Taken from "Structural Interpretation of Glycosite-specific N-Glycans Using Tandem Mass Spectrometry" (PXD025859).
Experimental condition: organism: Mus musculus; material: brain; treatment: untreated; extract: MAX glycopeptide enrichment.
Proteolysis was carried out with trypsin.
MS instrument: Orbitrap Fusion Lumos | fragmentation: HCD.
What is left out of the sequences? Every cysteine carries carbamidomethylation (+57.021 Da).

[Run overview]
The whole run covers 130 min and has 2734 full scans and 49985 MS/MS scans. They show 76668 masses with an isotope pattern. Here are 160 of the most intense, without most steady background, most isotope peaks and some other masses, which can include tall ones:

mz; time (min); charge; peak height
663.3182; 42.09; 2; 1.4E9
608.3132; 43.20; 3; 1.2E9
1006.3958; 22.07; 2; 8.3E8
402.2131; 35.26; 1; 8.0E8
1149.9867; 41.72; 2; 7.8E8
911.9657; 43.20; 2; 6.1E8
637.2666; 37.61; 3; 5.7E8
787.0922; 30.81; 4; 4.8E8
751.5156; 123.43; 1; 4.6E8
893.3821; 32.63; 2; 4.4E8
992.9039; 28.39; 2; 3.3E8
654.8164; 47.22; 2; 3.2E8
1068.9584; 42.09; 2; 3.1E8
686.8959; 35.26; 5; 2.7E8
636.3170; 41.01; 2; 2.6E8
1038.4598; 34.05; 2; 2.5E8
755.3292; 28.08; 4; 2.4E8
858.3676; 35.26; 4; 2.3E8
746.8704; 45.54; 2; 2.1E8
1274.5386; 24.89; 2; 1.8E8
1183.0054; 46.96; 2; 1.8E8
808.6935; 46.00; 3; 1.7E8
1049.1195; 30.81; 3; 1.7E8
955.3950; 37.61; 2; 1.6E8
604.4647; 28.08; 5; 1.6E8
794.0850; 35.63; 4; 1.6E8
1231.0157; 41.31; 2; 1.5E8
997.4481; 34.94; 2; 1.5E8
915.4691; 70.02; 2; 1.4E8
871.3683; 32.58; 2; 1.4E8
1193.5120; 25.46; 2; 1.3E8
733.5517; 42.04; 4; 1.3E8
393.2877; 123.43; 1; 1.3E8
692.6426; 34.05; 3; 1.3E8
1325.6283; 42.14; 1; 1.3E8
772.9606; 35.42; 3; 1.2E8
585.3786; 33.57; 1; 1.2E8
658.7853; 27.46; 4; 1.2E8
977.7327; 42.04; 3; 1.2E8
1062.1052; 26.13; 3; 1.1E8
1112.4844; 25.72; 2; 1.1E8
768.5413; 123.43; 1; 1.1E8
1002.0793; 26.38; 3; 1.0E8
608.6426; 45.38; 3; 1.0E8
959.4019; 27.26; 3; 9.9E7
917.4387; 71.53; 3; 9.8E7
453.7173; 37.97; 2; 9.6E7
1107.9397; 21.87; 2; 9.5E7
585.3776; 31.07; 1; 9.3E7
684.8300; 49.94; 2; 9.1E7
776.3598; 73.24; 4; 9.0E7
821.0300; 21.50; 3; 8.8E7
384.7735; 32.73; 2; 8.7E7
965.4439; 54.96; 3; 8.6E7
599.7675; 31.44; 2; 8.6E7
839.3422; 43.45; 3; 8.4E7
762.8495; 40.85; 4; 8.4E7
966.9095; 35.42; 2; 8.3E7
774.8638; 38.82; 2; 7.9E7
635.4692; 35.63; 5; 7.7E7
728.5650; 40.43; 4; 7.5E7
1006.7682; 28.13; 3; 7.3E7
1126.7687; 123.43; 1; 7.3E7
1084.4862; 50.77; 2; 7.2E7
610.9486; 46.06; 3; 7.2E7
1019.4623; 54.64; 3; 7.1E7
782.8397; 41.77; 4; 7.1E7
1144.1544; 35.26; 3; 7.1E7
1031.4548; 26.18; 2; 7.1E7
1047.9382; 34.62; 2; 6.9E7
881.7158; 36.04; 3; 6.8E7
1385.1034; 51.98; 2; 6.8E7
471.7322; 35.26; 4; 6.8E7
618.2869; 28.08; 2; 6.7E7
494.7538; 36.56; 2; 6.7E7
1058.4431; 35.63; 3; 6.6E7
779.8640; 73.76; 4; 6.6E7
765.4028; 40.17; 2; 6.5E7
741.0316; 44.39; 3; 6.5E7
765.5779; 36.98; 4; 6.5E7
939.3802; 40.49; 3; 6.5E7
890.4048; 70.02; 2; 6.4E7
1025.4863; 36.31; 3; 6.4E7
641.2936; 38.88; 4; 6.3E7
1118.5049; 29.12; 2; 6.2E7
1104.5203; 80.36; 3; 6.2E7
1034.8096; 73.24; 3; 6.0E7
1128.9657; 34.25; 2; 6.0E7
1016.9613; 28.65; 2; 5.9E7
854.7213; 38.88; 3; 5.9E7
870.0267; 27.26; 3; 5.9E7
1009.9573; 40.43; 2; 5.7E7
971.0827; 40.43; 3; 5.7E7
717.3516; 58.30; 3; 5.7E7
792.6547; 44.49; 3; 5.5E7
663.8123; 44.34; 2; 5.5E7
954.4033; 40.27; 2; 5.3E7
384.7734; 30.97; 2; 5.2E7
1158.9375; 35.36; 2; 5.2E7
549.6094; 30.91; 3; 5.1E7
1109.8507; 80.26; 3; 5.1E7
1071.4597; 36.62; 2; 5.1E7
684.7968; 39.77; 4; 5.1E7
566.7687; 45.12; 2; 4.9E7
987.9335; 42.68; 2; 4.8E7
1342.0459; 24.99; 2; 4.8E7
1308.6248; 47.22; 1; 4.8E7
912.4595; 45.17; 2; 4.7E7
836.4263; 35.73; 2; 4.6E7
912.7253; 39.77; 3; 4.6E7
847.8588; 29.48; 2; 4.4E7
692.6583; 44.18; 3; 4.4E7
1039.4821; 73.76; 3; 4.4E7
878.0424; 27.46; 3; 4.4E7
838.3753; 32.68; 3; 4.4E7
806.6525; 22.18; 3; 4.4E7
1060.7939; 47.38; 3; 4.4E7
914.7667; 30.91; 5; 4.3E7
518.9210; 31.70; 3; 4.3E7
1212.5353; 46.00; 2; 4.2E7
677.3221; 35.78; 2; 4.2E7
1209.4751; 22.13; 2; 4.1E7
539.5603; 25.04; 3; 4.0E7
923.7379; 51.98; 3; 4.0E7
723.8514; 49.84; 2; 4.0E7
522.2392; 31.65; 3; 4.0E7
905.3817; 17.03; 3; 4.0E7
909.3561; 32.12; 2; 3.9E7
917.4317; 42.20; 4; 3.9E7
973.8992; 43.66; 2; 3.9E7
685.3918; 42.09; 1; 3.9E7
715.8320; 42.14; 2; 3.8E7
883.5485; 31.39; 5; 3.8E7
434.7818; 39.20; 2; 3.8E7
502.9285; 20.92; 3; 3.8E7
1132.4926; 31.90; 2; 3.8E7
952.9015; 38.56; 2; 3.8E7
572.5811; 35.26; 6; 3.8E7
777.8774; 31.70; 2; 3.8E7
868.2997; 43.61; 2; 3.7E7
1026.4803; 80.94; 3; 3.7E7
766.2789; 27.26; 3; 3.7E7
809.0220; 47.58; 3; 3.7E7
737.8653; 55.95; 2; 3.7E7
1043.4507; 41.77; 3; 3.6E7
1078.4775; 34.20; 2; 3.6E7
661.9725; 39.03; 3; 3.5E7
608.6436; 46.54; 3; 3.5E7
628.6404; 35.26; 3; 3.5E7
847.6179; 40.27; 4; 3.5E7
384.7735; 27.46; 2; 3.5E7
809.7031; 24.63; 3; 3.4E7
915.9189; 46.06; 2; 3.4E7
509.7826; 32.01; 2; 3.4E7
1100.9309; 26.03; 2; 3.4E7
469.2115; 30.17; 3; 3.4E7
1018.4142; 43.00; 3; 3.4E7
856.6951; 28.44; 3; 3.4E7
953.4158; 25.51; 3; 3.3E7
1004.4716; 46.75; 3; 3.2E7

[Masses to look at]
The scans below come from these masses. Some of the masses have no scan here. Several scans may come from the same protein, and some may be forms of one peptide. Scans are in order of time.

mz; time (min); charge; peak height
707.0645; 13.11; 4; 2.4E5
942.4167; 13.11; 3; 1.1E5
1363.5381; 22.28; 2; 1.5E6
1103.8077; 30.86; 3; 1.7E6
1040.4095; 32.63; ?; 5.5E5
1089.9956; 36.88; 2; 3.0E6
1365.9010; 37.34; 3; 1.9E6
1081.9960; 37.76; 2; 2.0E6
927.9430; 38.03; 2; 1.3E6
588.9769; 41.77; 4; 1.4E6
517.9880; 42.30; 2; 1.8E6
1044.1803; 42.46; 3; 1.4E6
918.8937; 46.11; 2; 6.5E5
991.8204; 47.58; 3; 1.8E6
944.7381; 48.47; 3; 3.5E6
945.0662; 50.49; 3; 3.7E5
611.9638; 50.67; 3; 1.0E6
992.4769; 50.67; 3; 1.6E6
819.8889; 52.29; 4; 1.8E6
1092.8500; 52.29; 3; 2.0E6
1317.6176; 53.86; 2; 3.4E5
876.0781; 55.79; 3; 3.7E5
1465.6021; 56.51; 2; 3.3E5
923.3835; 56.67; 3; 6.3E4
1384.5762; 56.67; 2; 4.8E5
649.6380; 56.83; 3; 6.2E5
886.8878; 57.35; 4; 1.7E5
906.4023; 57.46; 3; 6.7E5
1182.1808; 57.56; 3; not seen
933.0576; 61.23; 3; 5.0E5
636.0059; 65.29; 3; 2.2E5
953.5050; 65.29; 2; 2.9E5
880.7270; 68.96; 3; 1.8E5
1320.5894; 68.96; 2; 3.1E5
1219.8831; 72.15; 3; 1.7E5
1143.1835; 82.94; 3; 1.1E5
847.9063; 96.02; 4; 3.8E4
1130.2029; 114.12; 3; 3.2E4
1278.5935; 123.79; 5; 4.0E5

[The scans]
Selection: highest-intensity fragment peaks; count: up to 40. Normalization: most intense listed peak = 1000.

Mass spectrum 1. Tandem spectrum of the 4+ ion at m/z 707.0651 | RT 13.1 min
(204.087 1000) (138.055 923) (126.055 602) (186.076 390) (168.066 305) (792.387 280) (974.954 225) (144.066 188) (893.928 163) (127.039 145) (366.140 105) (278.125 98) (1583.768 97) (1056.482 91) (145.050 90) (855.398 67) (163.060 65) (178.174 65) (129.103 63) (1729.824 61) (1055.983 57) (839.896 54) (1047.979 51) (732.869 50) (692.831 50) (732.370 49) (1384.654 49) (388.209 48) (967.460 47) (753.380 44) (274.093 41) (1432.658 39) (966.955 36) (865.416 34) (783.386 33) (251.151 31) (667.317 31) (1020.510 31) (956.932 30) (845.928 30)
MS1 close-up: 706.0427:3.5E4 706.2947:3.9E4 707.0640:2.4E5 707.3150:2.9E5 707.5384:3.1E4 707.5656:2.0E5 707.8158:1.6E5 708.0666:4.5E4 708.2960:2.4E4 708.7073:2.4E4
Explained peaks:
- b2, 251.151
- b3, 388.209
- b6, 753.380
- oxonium HexNAc fragment, 138.055
- oxonium HexNAc fragment, 144.066
- oxonium HexNAc-2H2O, 168.066
- oxonium HexNAc-H2O, 186.076
- oxonium HexNAc, 204.087
- oxonium HexHexNAc, 366.140
- Y1 2+, 792.387
- Y1+Fuc 2+, 865.416
- Y2 2+, 893.928
- Y2+Fuc 2+, 966.955
- Y3 2+, 974.954
- Y4 2+, 1055.983
- Y1, 1583.768
- Y1+Fuc, 1729.824
- Y2+Fuc 2+ 13C, 967.460
- Y4 2+ 13C, 1056.482
Candidate peptides:
  LHHHLDHN(HexNAc4Hex3Fuc1)TTR: 0.90

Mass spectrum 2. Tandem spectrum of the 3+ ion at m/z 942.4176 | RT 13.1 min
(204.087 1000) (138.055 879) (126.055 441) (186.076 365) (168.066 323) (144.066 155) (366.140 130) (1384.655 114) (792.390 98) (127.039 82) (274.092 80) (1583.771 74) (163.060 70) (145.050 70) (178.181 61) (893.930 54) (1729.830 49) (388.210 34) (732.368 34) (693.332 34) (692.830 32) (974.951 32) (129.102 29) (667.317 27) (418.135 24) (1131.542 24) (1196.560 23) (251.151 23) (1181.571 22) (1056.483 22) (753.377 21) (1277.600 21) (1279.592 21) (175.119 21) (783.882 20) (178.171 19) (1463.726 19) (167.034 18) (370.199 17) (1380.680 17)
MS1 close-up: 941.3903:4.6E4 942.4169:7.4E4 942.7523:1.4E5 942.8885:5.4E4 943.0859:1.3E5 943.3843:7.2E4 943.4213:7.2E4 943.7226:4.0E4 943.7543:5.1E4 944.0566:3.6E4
Explained peaks:
- y1, 175.119
- b2, 251.151
- b3, 388.210
- b6, 753.377
- b3-H2O, 370.199
- oxonium HexNAc fragment, 138.055
- oxonium HexNAc fragment, 144.066
- oxonium HexNAc-2H2O, 168.066
- oxonium HexNAc-H2O, 186.076
- oxonium HexNAc, 204.087
- oxonium HexHexNAc, 366.140
- Y1 2+, 792.390
- Y2 2+, 893.930
- Y3 2+, 974.951
- Y0, 1380.680
- Y1, 1583.771
- Y1+Fuc, 1729.830
Candidate peptides:
  LHHHLDHNTTR with an N-glycan of about 1445 Da, composition not settled: 0.90

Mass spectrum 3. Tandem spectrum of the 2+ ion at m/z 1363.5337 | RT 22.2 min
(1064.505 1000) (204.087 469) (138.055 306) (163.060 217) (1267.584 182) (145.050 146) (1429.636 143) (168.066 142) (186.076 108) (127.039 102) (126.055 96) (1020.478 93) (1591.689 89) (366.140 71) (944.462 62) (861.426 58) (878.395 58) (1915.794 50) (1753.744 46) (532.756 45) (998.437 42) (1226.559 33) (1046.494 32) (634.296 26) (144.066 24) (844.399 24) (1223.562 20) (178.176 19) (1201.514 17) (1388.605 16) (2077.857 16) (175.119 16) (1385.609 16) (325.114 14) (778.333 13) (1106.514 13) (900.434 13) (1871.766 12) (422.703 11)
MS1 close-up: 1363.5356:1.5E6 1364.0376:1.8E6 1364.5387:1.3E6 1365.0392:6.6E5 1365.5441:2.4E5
Explained peaks: -
Candidate peptides: no confident match

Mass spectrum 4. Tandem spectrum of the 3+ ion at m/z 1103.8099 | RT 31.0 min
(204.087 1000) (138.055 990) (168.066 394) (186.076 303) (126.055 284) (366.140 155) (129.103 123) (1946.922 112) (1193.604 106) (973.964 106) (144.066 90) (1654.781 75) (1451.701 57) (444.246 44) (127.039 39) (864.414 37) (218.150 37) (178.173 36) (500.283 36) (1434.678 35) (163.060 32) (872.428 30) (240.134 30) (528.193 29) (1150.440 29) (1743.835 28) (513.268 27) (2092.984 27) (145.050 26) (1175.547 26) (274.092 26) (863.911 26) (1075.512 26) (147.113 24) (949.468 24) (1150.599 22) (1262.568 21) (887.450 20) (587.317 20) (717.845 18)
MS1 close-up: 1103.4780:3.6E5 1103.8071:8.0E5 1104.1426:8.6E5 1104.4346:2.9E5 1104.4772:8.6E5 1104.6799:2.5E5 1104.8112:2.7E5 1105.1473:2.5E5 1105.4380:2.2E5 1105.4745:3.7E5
Explained peaks: -
Candidate peptides: unknown

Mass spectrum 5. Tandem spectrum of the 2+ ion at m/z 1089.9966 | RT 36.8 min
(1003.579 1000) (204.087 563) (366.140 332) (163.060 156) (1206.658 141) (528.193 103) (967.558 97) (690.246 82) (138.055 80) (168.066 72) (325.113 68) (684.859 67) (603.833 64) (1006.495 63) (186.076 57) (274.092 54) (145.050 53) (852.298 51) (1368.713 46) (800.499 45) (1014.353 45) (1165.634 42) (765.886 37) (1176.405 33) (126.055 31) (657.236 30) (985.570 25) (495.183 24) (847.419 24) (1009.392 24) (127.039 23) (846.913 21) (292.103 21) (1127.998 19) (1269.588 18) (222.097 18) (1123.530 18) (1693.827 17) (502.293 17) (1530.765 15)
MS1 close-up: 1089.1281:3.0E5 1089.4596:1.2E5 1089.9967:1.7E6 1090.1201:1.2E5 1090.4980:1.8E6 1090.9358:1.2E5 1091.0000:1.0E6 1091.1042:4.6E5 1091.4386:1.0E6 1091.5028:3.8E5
Explained peaks: -
Candidate peptides: unknown

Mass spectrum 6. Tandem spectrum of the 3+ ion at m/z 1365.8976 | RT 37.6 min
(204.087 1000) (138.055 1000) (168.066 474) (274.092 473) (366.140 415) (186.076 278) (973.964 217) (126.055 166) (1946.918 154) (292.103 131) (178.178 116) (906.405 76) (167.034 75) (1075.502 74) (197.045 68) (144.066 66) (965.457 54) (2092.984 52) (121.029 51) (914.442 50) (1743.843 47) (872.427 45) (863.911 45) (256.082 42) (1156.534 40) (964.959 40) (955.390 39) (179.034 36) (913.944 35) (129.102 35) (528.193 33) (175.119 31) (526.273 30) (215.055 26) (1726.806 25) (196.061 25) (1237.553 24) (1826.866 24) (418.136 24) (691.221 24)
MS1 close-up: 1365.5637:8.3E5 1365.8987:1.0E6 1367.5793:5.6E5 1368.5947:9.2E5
Explained peaks: -
Candidate peptides: unidentified

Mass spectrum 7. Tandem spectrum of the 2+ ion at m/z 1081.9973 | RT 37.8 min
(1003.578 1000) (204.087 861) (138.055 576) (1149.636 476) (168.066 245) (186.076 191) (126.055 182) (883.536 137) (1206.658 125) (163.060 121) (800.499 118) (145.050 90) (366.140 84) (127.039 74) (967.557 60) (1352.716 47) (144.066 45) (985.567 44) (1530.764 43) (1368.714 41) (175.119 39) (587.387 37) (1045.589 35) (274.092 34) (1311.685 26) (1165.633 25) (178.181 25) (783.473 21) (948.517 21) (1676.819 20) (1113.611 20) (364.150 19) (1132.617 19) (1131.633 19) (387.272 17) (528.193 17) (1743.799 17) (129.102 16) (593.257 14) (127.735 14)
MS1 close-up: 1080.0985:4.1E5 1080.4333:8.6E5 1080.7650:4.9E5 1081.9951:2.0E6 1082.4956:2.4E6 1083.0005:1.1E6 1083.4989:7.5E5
Explained peaks:
- y1, 175.119
- y3, 387.272
- y5, 587.387
- oxonium HexNAc fragment, 138.055
- oxonium HexNAc fragment, 144.066
- oxonium HexNAc-2H2O, 168.066
- oxonium HexNAc-H2O, 186.076
- oxonium HexNAc, 204.087
- oxonium HexHexNAc, 366.140
- oxonium Hex2HexNAc, 528.193
- Y0, 800.499
- Y1, 1003.578
- Y1+Fuc, 1149.636
- Y2, 1206.658
- Y2+Fuc, 1352.716
- Y3, 1368.714
- Y4, 1530.764
Candidate peptides:
  N(HexNAc2Hex5Fuc1)VTVVLR: 0.90

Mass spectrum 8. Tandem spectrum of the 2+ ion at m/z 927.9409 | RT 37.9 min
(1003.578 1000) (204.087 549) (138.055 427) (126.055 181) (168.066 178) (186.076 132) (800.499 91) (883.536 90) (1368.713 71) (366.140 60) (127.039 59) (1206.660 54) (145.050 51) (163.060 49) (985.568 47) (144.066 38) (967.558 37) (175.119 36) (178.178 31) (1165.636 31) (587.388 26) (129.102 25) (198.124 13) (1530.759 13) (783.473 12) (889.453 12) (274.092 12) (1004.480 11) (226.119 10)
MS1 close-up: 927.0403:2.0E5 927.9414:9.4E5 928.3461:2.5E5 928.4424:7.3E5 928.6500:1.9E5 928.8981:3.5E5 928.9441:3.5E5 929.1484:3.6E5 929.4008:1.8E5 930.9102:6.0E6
Explained peaks:
- y1, 175.119
- y5, 587.388
- oxonium HexNAc fragment, 138.055
- oxonium HexNAc fragment, 144.066
- oxonium HexNAc-2H2O, 168.066
- oxonium HexNAc-H2O, 186.076
- oxonium HexNAc, 204.087
- oxonium HexHexNAc, 366.140
- Y0, 800.499
- Y1, 1003.578
- Y2, 1206.660
- Y3, 1368.713
- Y4, 1530.759
Candidate peptides:
  N(HexNAc2Hex4)VTVVLR: 0.90

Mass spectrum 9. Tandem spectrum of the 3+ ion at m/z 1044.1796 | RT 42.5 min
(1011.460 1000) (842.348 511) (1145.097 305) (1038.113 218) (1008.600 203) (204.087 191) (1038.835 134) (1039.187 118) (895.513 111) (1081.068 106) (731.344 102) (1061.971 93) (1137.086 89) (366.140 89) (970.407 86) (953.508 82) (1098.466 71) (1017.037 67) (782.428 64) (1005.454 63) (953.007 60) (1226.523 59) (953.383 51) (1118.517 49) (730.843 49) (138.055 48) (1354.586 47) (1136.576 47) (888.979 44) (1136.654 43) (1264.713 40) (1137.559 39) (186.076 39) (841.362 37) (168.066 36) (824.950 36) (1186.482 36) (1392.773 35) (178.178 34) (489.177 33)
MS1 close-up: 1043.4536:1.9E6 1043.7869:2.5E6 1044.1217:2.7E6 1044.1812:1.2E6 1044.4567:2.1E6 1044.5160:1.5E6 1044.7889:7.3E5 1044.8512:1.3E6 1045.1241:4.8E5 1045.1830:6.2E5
Explained peaks:
- y4, 489.177
- y7, 842.348
- y8, 970.407
- y9, 1098.466
- y10, 1226.523
- y11, 1354.586
- y17 2+, 1061.971
- y18 2+, 1118.517
- b6, 782.428
- b7, 895.513
- b8, 1008.600
- b9, 1136.654
- b10, 1264.713
- b11, 1392.773
- b13 2+, 824.950
- b14 2+, 888.979
- b15 2+, 953.007
- b16 2+, 1017.037
- b17 2+, 1081.068
- b18 2+, 1145.097
- y8-NH3, 953.383
- b18-NH3 2+, 1136.576
- b15 2+ 13C, 953.508
- b18-NH3 2+ 13C, 1137.086
Candidate peptides:
  RQQQQLLIQQQQQQQQQQPQQN(deam)HMS: 0.85

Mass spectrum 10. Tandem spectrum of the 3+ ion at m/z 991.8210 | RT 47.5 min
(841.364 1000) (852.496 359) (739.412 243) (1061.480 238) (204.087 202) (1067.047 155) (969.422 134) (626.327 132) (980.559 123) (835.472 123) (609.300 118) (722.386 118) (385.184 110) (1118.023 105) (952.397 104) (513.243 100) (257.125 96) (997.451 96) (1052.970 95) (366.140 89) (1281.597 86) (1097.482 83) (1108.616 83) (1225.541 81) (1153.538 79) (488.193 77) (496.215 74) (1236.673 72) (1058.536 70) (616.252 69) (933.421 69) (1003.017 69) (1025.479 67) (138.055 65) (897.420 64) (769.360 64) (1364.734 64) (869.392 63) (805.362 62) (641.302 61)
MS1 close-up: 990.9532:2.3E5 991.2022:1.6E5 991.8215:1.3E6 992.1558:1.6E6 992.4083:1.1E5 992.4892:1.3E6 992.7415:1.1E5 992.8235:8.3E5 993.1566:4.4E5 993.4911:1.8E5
Explained peaks:
- y4, 488.193
- y5, 616.252
- y7, 841.364
- y8, 969.422
- y9, 1097.482
- y10, 1225.541
- y13 2+, 805.362
- y14 2+, 869.392
- y15 2+, 933.421
- y16 2+, 997.451
- y17 2+, 1061.480
- y18 2+, 1118.023
- b2, 257.125
- b3, 385.184
- b4, 513.243
- b5, 626.327
- b6, 739.412
- b7, 852.496
- b8, 980.559
- b9, 1108.616
- b10, 1236.673
- b11, 1364.734
- y8-NH3, 952.397
- y17-NH3 2+, 1052.970
- b4-NH3, 496.215
- b5-NH3, 609.300
- b6-NH3, 722.386
- b7-NH3, 835.472
Candidate peptides:
  QQQQLLIQQQQQQQQQQPQQNHMS: 0.99

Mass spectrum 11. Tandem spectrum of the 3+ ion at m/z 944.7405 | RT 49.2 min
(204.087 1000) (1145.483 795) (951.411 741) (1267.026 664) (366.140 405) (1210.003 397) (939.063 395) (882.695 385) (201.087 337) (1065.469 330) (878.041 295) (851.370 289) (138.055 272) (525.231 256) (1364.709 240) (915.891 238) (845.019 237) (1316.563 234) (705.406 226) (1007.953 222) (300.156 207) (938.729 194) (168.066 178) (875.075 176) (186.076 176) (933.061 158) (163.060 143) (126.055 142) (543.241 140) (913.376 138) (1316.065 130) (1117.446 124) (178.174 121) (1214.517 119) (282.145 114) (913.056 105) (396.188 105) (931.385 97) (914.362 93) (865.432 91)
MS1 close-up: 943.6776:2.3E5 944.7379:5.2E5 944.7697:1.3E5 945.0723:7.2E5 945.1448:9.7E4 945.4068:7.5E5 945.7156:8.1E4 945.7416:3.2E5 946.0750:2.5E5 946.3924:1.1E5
Explained peaks:
- y6, 705.406
- y7, 865.432
- y15 2+, 851.370
- y16 2+, 915.891
- y17 2+, 951.411
- y18 2+, 1007.953
- y19 2+, 1065.469
- y20 2+, 1145.483
- y21 2+, 1210.003
- y22 2+, 1267.026
- y22 3+, 845.019
- y23 2+, 1316.563
- y23 3+, 878.041
- b2, 201.087
- b3, 300.156
- b5, 543.241
- b8, 931.385
- b3-H2O, 282.145
- b4-H2O, 396.188
- b5-H2O, 525.231
- b8-H2O, 913.376
- b8-NH3, 914.362
- precursor-H2O 3+, 938.729
- precursor-NH3 3+, 939.063
Candidate peptides:
  EAVNECDIAETCTGDSSQCPPNLHK: 0.90

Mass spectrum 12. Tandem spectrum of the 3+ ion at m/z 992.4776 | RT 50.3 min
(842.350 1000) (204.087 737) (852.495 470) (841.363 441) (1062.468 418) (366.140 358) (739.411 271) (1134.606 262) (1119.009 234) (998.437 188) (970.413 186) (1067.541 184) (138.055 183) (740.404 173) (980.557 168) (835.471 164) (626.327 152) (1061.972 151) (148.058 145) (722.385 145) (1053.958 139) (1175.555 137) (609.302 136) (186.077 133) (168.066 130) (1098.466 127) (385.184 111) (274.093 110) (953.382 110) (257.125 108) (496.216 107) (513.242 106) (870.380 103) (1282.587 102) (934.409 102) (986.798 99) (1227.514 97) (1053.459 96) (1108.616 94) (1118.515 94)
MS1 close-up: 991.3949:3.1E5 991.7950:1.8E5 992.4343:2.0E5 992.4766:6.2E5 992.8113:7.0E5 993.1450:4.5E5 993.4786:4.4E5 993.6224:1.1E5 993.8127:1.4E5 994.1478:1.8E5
Explained peaks:
- y7, 842.350
- y8, 970.413
- y9, 1098.466
- y10, 1227.514
- y14 2+, 870.380
- y15 2+, 934.409
- y16 2+, 998.437
- y17 2+, 1062.468
- y18 2+, 1119.009
- y19 2+, 1175.555
- b2, 257.125
- b3, 385.184
- b4, 513.242
- b5, 626.327
- b6, 739.411
- b7, 852.495
- b8, 980.557
- b9, 1108.616
- y8-NH3, 953.382
- y17-H2O 2+, 1053.459
- y17-NH3 2+, 1053.958
- b4-NH3, 496.216
- b5-NH3, 609.302
- b6-NH3, 722.385
- b7-NH3, 835.471
- precursor-NH3 3+, 986.798
Candidate peptides:
  QQQQLLIQQQQQQQQ(deam)QQPQ(deam)QNHMS: 0.45
  QQQQLLIQQQQQQ(deam)QQQQPQQN(deam)HMS: 0.20
  QQQQLLIQQQQQQ(deam)QQQQPQQ(deam)NHMS: 0.10
  QQQQLLIQQQQQQ(deam)QQQQPQ(deam)QNHMS: 0.05

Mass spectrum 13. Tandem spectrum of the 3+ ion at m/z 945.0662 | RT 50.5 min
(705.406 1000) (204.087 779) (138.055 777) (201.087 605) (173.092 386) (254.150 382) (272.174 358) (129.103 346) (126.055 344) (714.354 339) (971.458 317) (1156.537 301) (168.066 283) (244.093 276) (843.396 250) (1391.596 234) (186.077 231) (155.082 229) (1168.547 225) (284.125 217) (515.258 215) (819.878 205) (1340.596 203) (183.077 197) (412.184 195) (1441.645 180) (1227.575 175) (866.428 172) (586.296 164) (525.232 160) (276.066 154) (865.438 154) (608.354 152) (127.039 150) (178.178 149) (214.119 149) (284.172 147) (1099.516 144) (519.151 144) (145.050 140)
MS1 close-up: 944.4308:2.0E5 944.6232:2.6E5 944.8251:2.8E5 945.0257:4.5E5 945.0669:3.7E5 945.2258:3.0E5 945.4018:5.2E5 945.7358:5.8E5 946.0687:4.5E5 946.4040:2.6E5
Compared with scan 11, the neutral mass is about 0.98 Da heavier. Shared peaks include scan 11's b2, y6 and y7.
Explained peaks:
- y2, 284.172
- y5, 608.354
- y6, 705.406
- y7, 865.438
- y10, 1168.547
- y12, 1340.596
- y13, 1441.645
- b2, 201.087
- y1-H2O, 129.103
- b2-H2O, 183.077
- b5-H2O, 525.232
- a2, 173.092
- internal-NECD, 519.151
Candidate peptides:
  EAVNECDIAETCTGDSSQ(deam)CPPNLHK: 0.85

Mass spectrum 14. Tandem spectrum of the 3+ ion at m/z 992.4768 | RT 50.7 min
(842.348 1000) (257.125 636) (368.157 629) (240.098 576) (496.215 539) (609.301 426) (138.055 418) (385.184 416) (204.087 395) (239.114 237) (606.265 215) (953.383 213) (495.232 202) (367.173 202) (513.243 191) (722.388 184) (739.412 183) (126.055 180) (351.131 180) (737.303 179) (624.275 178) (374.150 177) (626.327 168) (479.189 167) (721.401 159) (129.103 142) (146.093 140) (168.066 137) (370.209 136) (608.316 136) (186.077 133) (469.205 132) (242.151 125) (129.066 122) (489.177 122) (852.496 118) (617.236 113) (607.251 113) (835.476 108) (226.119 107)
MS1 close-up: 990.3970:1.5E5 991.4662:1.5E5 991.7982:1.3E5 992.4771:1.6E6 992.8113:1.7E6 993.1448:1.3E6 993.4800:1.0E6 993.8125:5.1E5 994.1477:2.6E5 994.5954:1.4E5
Explained peaks:
- y3, 374.150
- y4, 489.177
- y5, 617.236
- y7, 842.348
- b2, 257.125
- b3, 385.184
- b4, 513.243
- b5, 626.327
- b6, 739.412
- b7, 852.496
- y8-NH3, 953.383
- b2-H2O, 239.114
- b2-NH3, 240.098
- b3-H2O, 367.173
- b3-NH3, 368.157
- b4-H2O, 495.232
- b4-NH3, 496.215
- b5-H2O, 608.316
- b5-NH3, 609.301
- b6-H2O, 721.401
- b6-NH3, 722.388
- b7-NH3, 835.476
- internal-QP, 226.119
- internal-QL, 242.151
- internal-QQL, 370.209
- internal-PQQN(deam), 469.205
- internal-PQQN(deam)H, 606.265
- internal-PQQN(deam)HM, 737.303
Candidate peptides:
  QQQQLLIQQQQQQ(deam)QQQQPQQN(deam)HMS: 0.10
  QQQQLLIQQQQQQQ(deam)QQQPQQN(deam)HMS: 0.10
  QQQQLLIQQQQQQQQ(deam)QQPQQN(deam)HMS: 0.10
  QQQQLLIQQ(deam)QQQQQQQQPQQN(deam)HMS: 0.10

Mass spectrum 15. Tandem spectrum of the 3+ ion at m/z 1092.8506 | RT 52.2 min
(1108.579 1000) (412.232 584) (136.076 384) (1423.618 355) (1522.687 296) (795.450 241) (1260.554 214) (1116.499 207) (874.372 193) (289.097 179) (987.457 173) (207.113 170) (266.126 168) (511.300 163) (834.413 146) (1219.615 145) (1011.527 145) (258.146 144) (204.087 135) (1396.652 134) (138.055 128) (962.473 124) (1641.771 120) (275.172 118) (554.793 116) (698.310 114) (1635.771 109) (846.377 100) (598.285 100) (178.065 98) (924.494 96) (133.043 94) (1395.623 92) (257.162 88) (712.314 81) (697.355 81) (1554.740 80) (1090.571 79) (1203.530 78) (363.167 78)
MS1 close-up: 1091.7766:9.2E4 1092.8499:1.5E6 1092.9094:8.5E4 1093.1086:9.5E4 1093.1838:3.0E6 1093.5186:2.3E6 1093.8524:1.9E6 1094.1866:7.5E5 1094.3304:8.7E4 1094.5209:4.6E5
Explained peaks:
- y2, 275.172
- y3, 412.232
- y4, 511.300
- y7, 795.450
- y8, 924.494
- y9, 1011.527
- y10, 1108.579
- y10 2+, 554.793
- y14, 1554.740
- y15, 1641.771
- b3, 363.167
- b8, 874.372
- b9, 987.457
- b10, 1116.499
- b11, 1203.530
- b12, 1260.554
- b13, 1423.618
- b13 2+, 712.314
- b14, 1522.687
- b15, 1635.771
- y2-H2O, 257.162
- y2-NH3, 258.146
- y10-H2O, 1090.571
- y11-NH3, 1219.615
- a2, 207.113
- a8, 846.377
- a13, 1395.623
- internal-HQ, 266.126
- internal-CQ, 289.097
- internal-PSEGNL, 598.285
- imm. C(cam), 133.043
- imm. Y, 136.076
Candidate peptides:
  AYQETSGHLESGYVISGTCQPSEGNLVHQK: 0.99

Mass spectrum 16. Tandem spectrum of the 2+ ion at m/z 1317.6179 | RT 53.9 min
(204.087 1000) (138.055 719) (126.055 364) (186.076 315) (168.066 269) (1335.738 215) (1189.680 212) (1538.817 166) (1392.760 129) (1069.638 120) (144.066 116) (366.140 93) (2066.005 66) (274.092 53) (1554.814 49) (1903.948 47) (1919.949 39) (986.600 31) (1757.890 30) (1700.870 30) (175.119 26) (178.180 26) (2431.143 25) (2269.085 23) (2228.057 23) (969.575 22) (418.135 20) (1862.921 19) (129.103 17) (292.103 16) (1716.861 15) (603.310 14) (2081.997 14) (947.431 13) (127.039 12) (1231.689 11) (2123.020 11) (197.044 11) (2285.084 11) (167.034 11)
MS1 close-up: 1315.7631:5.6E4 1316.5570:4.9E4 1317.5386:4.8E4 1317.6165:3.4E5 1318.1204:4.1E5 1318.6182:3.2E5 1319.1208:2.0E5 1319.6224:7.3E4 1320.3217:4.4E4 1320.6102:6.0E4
Explained peaks: -
Candidate peptides: none found

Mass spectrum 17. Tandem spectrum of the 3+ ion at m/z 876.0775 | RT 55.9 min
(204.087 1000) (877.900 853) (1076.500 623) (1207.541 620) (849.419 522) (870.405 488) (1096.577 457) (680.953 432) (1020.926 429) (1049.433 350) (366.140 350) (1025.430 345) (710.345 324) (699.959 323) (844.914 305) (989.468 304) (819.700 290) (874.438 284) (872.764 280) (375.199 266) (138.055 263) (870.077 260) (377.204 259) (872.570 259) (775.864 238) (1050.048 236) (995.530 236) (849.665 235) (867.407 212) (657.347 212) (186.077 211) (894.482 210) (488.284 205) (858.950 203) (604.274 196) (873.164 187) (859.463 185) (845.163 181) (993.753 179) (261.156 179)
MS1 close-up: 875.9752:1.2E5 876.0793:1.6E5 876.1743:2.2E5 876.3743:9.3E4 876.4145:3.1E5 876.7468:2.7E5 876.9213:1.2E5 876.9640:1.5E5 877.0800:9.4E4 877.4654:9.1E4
Explained peaks:
- y2, 261.156
- y3, 375.199
- y4, 488.284
- y8, 874.438
- y9, 989.468
- y10, 1076.500
- y11, 1207.541
- y11 2+, 604.274
- b14 2+, 710.345
- b15 2+, 775.864
- precursor-H2O 3+, 870.077
- precursor-NH3 3+, 870.405
Candidate peptides:
  EKN(deam)GLVSSCSVTGVMSDNSGQLNNK: 0.75

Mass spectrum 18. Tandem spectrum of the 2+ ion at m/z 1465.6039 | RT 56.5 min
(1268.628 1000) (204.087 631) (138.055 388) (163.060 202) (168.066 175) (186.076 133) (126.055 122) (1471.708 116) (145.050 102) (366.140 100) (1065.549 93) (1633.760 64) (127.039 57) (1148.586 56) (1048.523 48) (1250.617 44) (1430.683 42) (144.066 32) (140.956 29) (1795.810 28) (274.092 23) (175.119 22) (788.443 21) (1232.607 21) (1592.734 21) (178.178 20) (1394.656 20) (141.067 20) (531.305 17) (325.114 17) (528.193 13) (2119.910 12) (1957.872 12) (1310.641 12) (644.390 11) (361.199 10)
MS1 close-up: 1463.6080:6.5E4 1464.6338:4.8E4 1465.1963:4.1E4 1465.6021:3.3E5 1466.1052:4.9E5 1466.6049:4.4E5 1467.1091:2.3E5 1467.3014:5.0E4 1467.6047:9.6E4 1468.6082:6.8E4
Explained peaks:
- y1, 175.119
- y2, 361.199
- y4, 531.305
- y5, 644.390
- y7, 788.443
- oxonium HexNAc fragment, 138.055
- oxonium HexNAc fragment, 144.066
- oxonium HexNAc-2H2O, 168.066
- oxonium HexNAc-H2O, 186.076
- oxonium HexNAc, 204.087
- oxonium HexHexNAc, 366.140
- oxonium Hex2HexNAc, 528.193
- Y0, 1065.549
- Y1, 1268.628
- Y2, 1471.708
- Y3, 1633.760
- Y4, 1795.810
- Y5, 1957.872
Candidate peptides:
  YN(HexNAc2Hex9)GSLGLWR: 0.90

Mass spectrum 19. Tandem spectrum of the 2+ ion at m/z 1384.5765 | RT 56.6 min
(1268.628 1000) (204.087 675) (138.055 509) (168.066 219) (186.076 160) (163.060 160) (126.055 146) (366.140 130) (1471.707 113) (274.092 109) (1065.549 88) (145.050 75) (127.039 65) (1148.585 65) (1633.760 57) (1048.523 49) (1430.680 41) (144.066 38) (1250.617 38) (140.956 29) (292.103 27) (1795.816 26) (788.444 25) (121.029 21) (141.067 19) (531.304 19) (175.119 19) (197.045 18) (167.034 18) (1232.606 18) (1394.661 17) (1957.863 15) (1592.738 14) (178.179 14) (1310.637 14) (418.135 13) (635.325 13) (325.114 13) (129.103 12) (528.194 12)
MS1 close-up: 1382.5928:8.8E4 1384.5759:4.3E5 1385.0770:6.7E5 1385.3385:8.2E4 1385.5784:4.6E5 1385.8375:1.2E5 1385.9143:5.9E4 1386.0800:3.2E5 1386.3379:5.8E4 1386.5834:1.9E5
Explained peaks:
- y1, 175.119
- y4, 531.304
- y7, 788.444
- oxonium HexNAc fragment, 138.055
- oxonium HexNAc fragment, 144.066
- oxonium HexNAc-2H2O, 168.066
- oxonium HexNAc-H2O, 186.076
- oxonium HexNAc, 204.087
- oxonium HexHexNAc, 366.140
- oxonium Hex2HexNAc, 528.194
- Y0, 1065.549
- Y1, 1268.628
- Y2, 1471.707
- Y3, 1633.760
- Y4, 1795.816
- Y5, 1957.863
Candidate peptides:
  YNGSLGLWR, glycosylated (about 1703 Da of glycan, composition uncertain): 0.90

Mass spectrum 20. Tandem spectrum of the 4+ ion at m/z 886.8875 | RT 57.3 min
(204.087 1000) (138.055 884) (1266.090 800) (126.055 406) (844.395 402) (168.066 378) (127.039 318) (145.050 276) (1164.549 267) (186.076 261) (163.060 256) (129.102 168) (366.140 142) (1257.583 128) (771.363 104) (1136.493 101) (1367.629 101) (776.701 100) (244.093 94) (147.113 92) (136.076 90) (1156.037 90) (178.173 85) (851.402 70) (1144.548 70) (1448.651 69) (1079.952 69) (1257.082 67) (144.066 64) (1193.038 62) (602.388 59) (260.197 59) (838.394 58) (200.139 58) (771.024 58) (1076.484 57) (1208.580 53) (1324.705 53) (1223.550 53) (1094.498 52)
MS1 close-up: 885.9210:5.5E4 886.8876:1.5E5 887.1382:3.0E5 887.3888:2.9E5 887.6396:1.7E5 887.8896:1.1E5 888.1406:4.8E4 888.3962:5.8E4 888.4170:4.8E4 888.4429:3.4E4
Explained peaks:
- y1, 147.113
- y2, 260.197
- y5, 602.388
- b2, 244.093
- y1-H2O, 129.102
- oxonium HexNAc fragment, 138.055
- oxonium HexNAc fragment, 144.066
- oxonium HexNAc-2H2O, 168.066
- oxonium HexNAc-H2O, 186.076
- oxonium HexNAc, 204.087
- oxonium HexHexNAc, 366.140
- Y0 3+, 776.701
- Y1 3+, 844.395
- Y0 2+, 1164.549
- Y1 2+, 1266.090
- Y2 2+, 1367.629
- Y3 2+, 1448.651
Candidate peptides:
  DQSEDDRQHECLN(HexNAc2Hex5)VTQLLK: 0.90

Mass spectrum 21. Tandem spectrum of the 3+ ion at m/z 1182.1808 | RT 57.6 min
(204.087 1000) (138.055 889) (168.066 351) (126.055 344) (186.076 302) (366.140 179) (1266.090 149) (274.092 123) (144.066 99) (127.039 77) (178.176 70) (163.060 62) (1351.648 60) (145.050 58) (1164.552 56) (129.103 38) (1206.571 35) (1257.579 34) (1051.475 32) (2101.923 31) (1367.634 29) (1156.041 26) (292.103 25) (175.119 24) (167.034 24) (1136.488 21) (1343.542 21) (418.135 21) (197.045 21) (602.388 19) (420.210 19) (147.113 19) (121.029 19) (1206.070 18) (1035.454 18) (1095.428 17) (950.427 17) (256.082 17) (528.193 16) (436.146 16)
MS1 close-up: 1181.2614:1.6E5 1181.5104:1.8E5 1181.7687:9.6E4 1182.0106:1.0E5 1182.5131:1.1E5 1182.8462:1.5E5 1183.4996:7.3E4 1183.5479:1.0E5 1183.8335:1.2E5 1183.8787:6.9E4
Explained peaks: -
Candidate peptides: unknown

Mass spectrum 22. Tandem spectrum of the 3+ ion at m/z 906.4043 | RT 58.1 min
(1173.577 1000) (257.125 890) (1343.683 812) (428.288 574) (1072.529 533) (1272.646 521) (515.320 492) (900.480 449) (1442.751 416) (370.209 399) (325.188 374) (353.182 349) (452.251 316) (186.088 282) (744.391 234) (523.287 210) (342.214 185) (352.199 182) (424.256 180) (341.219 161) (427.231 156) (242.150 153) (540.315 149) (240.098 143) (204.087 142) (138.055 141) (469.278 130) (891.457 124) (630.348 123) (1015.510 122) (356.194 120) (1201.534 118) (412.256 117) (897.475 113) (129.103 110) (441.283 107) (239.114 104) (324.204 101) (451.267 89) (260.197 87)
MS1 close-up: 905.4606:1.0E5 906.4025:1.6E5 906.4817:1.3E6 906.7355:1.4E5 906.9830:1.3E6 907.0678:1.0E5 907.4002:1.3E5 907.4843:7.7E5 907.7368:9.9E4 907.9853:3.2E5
Explained peaks:
- y9, 891.457
Candidate peptides:
  S(ph)DISERPSVDDVESETGSTGALETR: 0.15
  SDISERPSVDDVES(ph)ETGSTGALETR: 0.10
  SDISERPSVDDVESET(ph)GSTGALETR: 0.05
  SDIS(ph)ERPSVDDVESETGSTGALETR: 0.05

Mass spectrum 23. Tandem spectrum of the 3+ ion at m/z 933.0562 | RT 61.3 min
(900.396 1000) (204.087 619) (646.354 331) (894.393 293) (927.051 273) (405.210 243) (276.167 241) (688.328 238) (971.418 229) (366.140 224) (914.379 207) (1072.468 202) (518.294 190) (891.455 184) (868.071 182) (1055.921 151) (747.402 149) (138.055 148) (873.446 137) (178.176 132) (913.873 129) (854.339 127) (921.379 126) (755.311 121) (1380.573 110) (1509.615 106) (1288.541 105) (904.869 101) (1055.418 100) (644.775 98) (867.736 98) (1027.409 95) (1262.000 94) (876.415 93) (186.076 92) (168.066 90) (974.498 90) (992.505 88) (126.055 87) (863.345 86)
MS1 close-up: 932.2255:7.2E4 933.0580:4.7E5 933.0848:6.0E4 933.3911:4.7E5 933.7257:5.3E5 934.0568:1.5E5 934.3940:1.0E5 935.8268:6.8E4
Explained peaks:
- y2, 276.167
- y3, 405.210
- y4, 518.294
- y6, 646.354
- y7, 747.402
- y9, 971.418
- y10, 1072.468
- y12, 1288.541
- y12 2+, 644.775
- y19 2+, 1055.418
- b6, 688.328
- b12, 1380.573
- b13, 1509.615
- b13 2+, 755.311
- b15 2+, 863.345
- b16 2+, 913.873
- y9-H3PO4, 873.446
- y10-H3PO4, 974.498
- y17-H2O 2+, 914.379
- b15-H2O 2+, 854.339
- b16-H2O 2+, 904.869
- b19-H3PO4 2+, 1027.409
- b20-H3PO4 2+, 1055.921
- precursor-H3PO4 3+, 900.396
- precursor-H2O 3+, 927.051
Candidate peptides:
  SDISERPS(ph)VDDVESETGS(ph)TGALETR: 0.50
  SDISERPS(ph)VDDVESET(ph)GSTGALETR: 0.20
  SDISERPS(ph)VDDVES(ph)ETGSTGALETR: 0.10

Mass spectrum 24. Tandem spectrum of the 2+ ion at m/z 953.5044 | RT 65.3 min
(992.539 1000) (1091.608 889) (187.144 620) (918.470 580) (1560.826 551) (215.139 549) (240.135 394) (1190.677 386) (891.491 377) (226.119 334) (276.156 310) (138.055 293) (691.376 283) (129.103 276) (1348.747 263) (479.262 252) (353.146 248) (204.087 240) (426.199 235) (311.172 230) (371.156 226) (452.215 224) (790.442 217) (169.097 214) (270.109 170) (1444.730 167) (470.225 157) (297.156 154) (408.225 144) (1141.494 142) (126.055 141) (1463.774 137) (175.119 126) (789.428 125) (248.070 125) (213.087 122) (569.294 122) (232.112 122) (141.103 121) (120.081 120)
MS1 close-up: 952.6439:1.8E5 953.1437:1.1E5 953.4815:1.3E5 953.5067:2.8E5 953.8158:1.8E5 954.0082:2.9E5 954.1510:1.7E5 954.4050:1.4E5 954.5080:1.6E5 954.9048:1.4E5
Explained peaks:
- y1, 175.119
- y6, 691.376
- y7, 790.442
- y8, 891.491
- y9, 992.539
- y10, 1091.608
- y11, 1190.677
- y13, 1348.747
- y14, 1463.774
- y15, 1560.826
- b2, 215.139
- a2, 187.144
- internal-PD, 213.087
- internal-PDG, 270.109
- internal-PDGT, 371.156
- internal-PDGTV, 470.225
- internal-PDGTVV, 569.294
Candidate peptides:
  TIMPDGTVVTTVTTVQSR: 0.99

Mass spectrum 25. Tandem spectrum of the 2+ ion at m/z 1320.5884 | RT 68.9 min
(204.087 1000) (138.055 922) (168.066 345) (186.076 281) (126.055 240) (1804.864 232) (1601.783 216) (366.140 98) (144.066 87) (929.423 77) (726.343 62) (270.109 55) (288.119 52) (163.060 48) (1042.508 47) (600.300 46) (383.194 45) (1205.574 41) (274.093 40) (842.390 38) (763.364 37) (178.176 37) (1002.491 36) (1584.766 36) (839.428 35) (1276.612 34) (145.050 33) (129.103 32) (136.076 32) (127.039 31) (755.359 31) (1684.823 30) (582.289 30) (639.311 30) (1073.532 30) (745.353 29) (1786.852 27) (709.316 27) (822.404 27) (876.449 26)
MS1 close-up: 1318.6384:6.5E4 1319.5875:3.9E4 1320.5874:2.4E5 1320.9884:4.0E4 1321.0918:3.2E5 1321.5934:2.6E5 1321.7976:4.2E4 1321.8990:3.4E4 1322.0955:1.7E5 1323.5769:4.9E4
Explained peaks:
- y6, 639.311
- y7, 726.343
- y8, 839.428
- y9, 1002.491
- y10, 1073.532
- b3, 288.119
- b6, 600.300
- b7, 763.364
- b8, 876.449
- y1-H2O, 129.103
- y7-NH3, 709.316
- y8-NH3, 822.404
- b3-H2O, 270.109
- b4-H2O, 383.194
- b6-H2O, 582.289
- b7-H2O, 745.353
- oxonium HexNAc fragment, 138.055
- oxonium HexNAc fragment, 144.066
- oxonium HexNAc-2H2O, 168.066
- oxonium HexNAc-H2O, 186.076
- oxonium HexNAc, 204.087
- oxonium HexHexNAc, 366.140
- Y0, 1601.783
- Y1, 1804.864
- imm. Y, 136.076
Candidate peptides:
  DATIQAYLSSGNFSK carrying about 1038 Da of N-glycan of unsettled composition: 0.90

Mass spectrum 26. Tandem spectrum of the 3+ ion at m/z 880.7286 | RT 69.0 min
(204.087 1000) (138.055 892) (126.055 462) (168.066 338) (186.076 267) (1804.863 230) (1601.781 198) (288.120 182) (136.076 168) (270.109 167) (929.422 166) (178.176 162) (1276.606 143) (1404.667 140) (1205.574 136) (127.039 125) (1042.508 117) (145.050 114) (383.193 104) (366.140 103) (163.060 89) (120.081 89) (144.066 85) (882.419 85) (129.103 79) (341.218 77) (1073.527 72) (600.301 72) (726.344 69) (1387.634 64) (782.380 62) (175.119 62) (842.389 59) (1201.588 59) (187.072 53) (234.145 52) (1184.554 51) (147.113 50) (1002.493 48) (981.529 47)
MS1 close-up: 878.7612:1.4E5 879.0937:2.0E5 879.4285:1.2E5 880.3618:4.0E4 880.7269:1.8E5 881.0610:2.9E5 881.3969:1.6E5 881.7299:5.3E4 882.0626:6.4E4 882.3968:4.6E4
Explained peaks:
- y1, 147.113
- y2, 234.145
- y7, 726.344
- y9, 1002.493
- y10, 1073.527
- y11, 1201.588
- b2, 187.072
- b3, 288.120
- b6, 600.301
- y1-H2O, 129.103
- y11-NH3, 1184.554
- b3-H2O, 270.109
- b4-H2O, 383.193
- oxonium HexNAc fragment, 138.055
- oxonium HexNAc fragment, 144.066
- oxonium HexNAc-2H2O, 168.066
- oxonium HexNAc-H2O, 186.076
- oxonium HexNAc, 204.087
- oxonium HexHexNAc, 366.140
- Y0, 1601.781
- Y1, 1804.863
- imm. F, 120.081
- imm. Y, 136.076
Candidate peptides:
  DATIQAYLSSGNFSK with an N-glycan of about 1038 Da, composition not settled: 0.90

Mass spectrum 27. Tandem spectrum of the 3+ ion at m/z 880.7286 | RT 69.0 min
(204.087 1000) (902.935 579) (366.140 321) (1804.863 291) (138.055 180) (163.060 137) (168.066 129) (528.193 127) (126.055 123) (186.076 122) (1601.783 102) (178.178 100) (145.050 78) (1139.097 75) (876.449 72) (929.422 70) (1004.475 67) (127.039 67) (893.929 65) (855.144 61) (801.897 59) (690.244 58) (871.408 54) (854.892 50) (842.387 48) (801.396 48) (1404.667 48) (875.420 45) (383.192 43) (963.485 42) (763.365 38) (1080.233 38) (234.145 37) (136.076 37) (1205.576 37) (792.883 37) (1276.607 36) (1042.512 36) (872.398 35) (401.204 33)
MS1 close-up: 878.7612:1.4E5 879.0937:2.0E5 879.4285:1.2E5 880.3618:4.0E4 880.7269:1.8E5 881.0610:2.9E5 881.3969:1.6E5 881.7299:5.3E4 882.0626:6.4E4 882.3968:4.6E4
Explained peaks:
- y2, 234.145
- b4, 401.204
- b7, 763.365
- b8, 876.449
- b9, 963.485
- b4-H2O, 383.192
- oxonium HexNAc fragment, 138.055
- oxonium HexNAc-2H2O, 168.066
- oxonium HexNAc-H2O, 186.076
- oxonium HexNAc, 204.087
- oxonium HexHexNAc, 366.140
- oxonium Hex2HexNAc, 528.193
- Y0 2+, 801.396
- Y1 2+, 902.935
- Y2 2+, 1004.475
- Y0, 1601.783
- Y1, 1804.863
- imm. Y, 136.076
- Y0 2+ 13C, 801.897
Candidate peptides:
  DATIQAYLSSGN(HexNAc2Hex3Fuc1)FSK: 0.90

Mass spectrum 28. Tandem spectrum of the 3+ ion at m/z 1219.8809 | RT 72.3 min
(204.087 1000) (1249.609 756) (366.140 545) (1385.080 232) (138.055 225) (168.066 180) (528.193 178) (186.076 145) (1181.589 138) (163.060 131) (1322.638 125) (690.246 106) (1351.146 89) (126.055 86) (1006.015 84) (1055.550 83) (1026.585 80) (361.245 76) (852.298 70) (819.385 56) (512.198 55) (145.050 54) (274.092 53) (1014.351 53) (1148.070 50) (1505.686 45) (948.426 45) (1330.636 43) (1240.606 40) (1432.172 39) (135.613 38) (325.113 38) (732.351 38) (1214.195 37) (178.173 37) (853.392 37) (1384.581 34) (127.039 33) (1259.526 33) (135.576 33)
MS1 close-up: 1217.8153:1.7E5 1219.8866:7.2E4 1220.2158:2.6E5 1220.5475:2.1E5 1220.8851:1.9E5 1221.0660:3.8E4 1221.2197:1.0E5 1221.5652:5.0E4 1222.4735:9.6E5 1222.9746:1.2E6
Explained peaks: -
Candidate peptides: no confident match

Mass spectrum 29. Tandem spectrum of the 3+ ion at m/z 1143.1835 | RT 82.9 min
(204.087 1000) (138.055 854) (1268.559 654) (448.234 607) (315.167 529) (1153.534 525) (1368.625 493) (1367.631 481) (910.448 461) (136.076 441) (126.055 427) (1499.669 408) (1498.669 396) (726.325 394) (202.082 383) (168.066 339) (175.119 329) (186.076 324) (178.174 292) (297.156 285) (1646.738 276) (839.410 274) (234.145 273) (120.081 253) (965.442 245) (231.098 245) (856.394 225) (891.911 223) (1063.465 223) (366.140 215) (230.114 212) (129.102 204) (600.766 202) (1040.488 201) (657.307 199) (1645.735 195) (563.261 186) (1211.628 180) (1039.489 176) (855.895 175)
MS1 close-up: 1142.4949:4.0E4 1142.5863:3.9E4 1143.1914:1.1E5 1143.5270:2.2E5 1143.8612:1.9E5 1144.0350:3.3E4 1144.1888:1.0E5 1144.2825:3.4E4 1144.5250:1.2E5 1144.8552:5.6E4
Explained peaks: -
Candidate peptides: no peptide assigned

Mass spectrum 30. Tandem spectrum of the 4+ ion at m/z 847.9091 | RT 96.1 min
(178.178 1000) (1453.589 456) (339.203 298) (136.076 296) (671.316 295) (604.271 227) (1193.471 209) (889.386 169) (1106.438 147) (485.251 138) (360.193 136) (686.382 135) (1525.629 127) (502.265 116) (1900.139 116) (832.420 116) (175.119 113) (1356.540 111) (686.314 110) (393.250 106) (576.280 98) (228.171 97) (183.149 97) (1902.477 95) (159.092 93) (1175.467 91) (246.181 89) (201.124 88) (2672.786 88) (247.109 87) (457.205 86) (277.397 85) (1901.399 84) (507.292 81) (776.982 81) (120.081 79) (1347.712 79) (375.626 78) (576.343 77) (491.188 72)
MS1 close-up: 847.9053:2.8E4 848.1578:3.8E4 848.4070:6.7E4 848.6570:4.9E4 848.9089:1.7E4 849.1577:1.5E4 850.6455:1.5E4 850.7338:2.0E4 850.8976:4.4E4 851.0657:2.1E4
Explained peaks:
- y1, 175.119
- y3, 485.251
- y5, 671.316
- y7, 889.386
- y9, 1106.438
- y10, 1193.471
- y11, 1356.540
- y12, 1453.589
- b5, 576.343
- y10-H2O, 1175.467
- b2-H2O, 247.109
- b3-H2O, 360.193
- internal-PLQ, 339.203
- internal-PLQY, 502.265
- imm. F, 120.081
- imm. Y, 136.076
Candidate peptides:
  YTIVVSATASDAAPLQYLAPYSGCSMGEYFR: 0.90

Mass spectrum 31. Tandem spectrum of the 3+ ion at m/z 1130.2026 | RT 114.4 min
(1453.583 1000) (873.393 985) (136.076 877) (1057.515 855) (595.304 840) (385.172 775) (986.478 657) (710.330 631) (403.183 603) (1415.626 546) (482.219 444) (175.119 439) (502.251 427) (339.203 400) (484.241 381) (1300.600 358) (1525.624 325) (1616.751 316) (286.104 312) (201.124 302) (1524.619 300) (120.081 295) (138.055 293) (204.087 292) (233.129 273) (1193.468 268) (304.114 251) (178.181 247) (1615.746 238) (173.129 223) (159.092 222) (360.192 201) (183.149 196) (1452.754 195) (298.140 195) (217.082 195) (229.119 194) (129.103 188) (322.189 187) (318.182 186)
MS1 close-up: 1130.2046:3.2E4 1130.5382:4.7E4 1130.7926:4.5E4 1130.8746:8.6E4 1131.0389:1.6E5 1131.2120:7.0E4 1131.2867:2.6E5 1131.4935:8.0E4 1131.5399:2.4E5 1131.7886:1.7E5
Same neutral mass as scan 30, at another charge, but 18 min later. Shared peaks include that scan's y1, y10 and y12.
Explained peaks:
- y1, 175.119
- y2, 322.189
- y10, 1193.468
- y12, 1453.583
- y13, 1524.619
- b3-H2O, 360.192
- internal-PLQ, 339.203
- imm. F, 120.081
- imm. Y, 136.076
- y13 13C, 1525.624
Candidate peptides:
  YTIVVSATASDAAPLQYLAPYSGCSMGEYFR: 0.60
Looks chimeric with: VSDTVVEPYNATLSVHQLVENTDETYSIDNEALYDICFR, 4+, precursor 1130.79. Ions: b4 403.183, y3 482.219, b5 502.251, y4 595.304, y5 710.330, y6 873.393, y7 986.478, y8 1057.515, y10 1300.600, y11 1415.626, y13 1615.746

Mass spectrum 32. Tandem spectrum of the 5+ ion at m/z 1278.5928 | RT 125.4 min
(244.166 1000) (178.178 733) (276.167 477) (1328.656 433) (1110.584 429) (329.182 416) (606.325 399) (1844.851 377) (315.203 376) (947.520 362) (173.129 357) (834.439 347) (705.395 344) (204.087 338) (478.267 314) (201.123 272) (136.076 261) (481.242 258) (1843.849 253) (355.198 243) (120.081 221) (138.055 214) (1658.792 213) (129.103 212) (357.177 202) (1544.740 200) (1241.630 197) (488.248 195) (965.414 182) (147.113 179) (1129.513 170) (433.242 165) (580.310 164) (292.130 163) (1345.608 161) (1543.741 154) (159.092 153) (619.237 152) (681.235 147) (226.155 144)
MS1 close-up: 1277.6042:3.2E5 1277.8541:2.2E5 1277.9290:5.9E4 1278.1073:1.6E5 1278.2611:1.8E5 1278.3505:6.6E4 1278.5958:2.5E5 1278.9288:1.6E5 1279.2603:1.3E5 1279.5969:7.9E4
Explained peaks: -
Candidate peptides: no peptide assigned
Some peaks fit a peptide that may have been co-isolated: SIQYTDAGEYICTASNTIGQDSQSMYLEVQYAPK, 3+, precursor 1277.92. Ions: y1 147.113, b2 201.123, y2 244.166, y3 315.203, b3 329.182, y4 478.267, y5 606.325, y6 705.395, y7 834.439, y8 947.520, y9 1110.584, y10 1241.630, y11 1328.656, y13 1543.741, y16 1843.849

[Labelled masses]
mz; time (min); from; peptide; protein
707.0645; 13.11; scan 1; LHHHLDHN(HexNAc4Hex3Fuc1)TTR; Slc39a10
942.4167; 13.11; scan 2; LHHHLDHNTTR with an N-glycan of about 1445 Da, composition not settled; Slc39a10
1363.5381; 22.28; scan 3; unknown; -
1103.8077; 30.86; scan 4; unknown; -
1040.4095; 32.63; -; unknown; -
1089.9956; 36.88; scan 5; unknown; -
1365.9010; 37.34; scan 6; unknown; -
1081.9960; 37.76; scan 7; N(HexNAc2Hex5Fuc1)VTVVLR; Lamp1
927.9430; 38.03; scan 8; N(HexNAc2Hex4)VTVVLR; Lamp1
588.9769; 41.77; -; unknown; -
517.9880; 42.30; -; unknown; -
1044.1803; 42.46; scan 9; RQQQQLLIQQQQQQQQQQPQQN(deam)HMS; Lin7a
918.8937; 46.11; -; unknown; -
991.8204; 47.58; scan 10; QQQQLLIQQQQQQQQQQPQQNHMS; Lin7a
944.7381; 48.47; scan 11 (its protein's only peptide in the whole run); EAVNECDIAETCTGDSSQCPPNLHK; Adam11 (rests on one peptide)
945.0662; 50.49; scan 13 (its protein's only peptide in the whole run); EAVNECDIAETCTGDSSQ(deam)CPPNLHK; Adam11 (rests on one peptide)
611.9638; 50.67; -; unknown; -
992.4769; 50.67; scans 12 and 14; QQQQLLIQQQQQQQQ(deam)QQPQ(deam)QNHMS (only a guess); Lin7a, if the peptide is right
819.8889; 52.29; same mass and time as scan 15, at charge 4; AYQETSGHLESGYVISGTCQPSEGNLVHQK; Map4 (or a close relative)
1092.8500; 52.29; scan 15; AYQETSGHLESGYVISGTCQPSEGNLVHQK; Map4 (or a close relative)
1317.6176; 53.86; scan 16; unknown; -
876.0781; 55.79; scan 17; EKN(deam)GLVSSCSVTGVMSDNSGQLNNK (uncertain); Map4 (or a close relative), if the peptide is right
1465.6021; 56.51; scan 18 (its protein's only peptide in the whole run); YN(HexNAc2Hex9)GSLGLWR; Cldnd1 (rests on one peptide)
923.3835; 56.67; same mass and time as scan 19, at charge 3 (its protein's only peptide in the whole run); YNGSLGLWR carrying about 1703 Da of N-glycan of unsettled composition; Cldnd1 (rests on one peptide)
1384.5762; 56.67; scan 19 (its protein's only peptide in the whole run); YNGSLGLWR plus an N-glycan near 1703 Da; its composition is open; Cldnd1 (rests on one peptide)
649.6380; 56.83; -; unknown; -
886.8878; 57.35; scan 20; DQSEDDRQHECLN(HexNAc2Hex5)VTQLLK; Slc39a10
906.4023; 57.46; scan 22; S(ph)DISERPSVDDVESETGSTGALETR (only a guess); C2cd2l, if the peptide is right
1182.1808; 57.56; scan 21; unknown; -
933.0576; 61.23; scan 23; SDISERPS(ph)VDDVESETGS(ph)TGALETR (uncertain); C2cd2l, if the peptide is right
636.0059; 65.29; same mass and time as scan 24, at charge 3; TIMPDGTVVTTVTTVQSR; C2cd2l
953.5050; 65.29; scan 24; TIMPDGTVVTTVTTVQSR; C2cd2l
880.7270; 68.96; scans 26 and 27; DATIQAYLSSGNFSK, glycosylated (about 1038 Da of glycan, composition uncertain); Lamp1
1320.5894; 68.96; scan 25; DATIQAYLSSGNFSK plus an N-glycan near 1038 Da; its composition is open; Lamp1
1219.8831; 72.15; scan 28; unknown; -
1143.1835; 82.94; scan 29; unknown; -
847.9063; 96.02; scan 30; YTIVVSATASDAAPLQYLAPYSGCSMGEYFR; Atp5f1a
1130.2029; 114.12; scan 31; YTIVVSATASDAAPLQYLAPYSGCSMGEYFR (uncertain); Atp5f1a, if the peptide is right
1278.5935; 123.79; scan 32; unknown; -

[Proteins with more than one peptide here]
- Scans 1, 2 and 20: 2 peptides of Zinc transporter ZIP10 (Slc39a10, Q6P5F6). These scans cover residues 184-194 and 329-347 of its 833 residues.
- Scans 7, 8, 25, 26 and 27: 2 peptides of Lysosome-associated membrane glycoprotein 1 (Lamp1, P11438). These scans cover residues 159-180 of its 406 residues.
- Scans 9 and 10: 2 peptides of Protein lin-7 homolog A (Lin7a, Q8JZS0). These scans cover residues 209-233 of its 233 residues. Scans 12 and 14 may belong here too.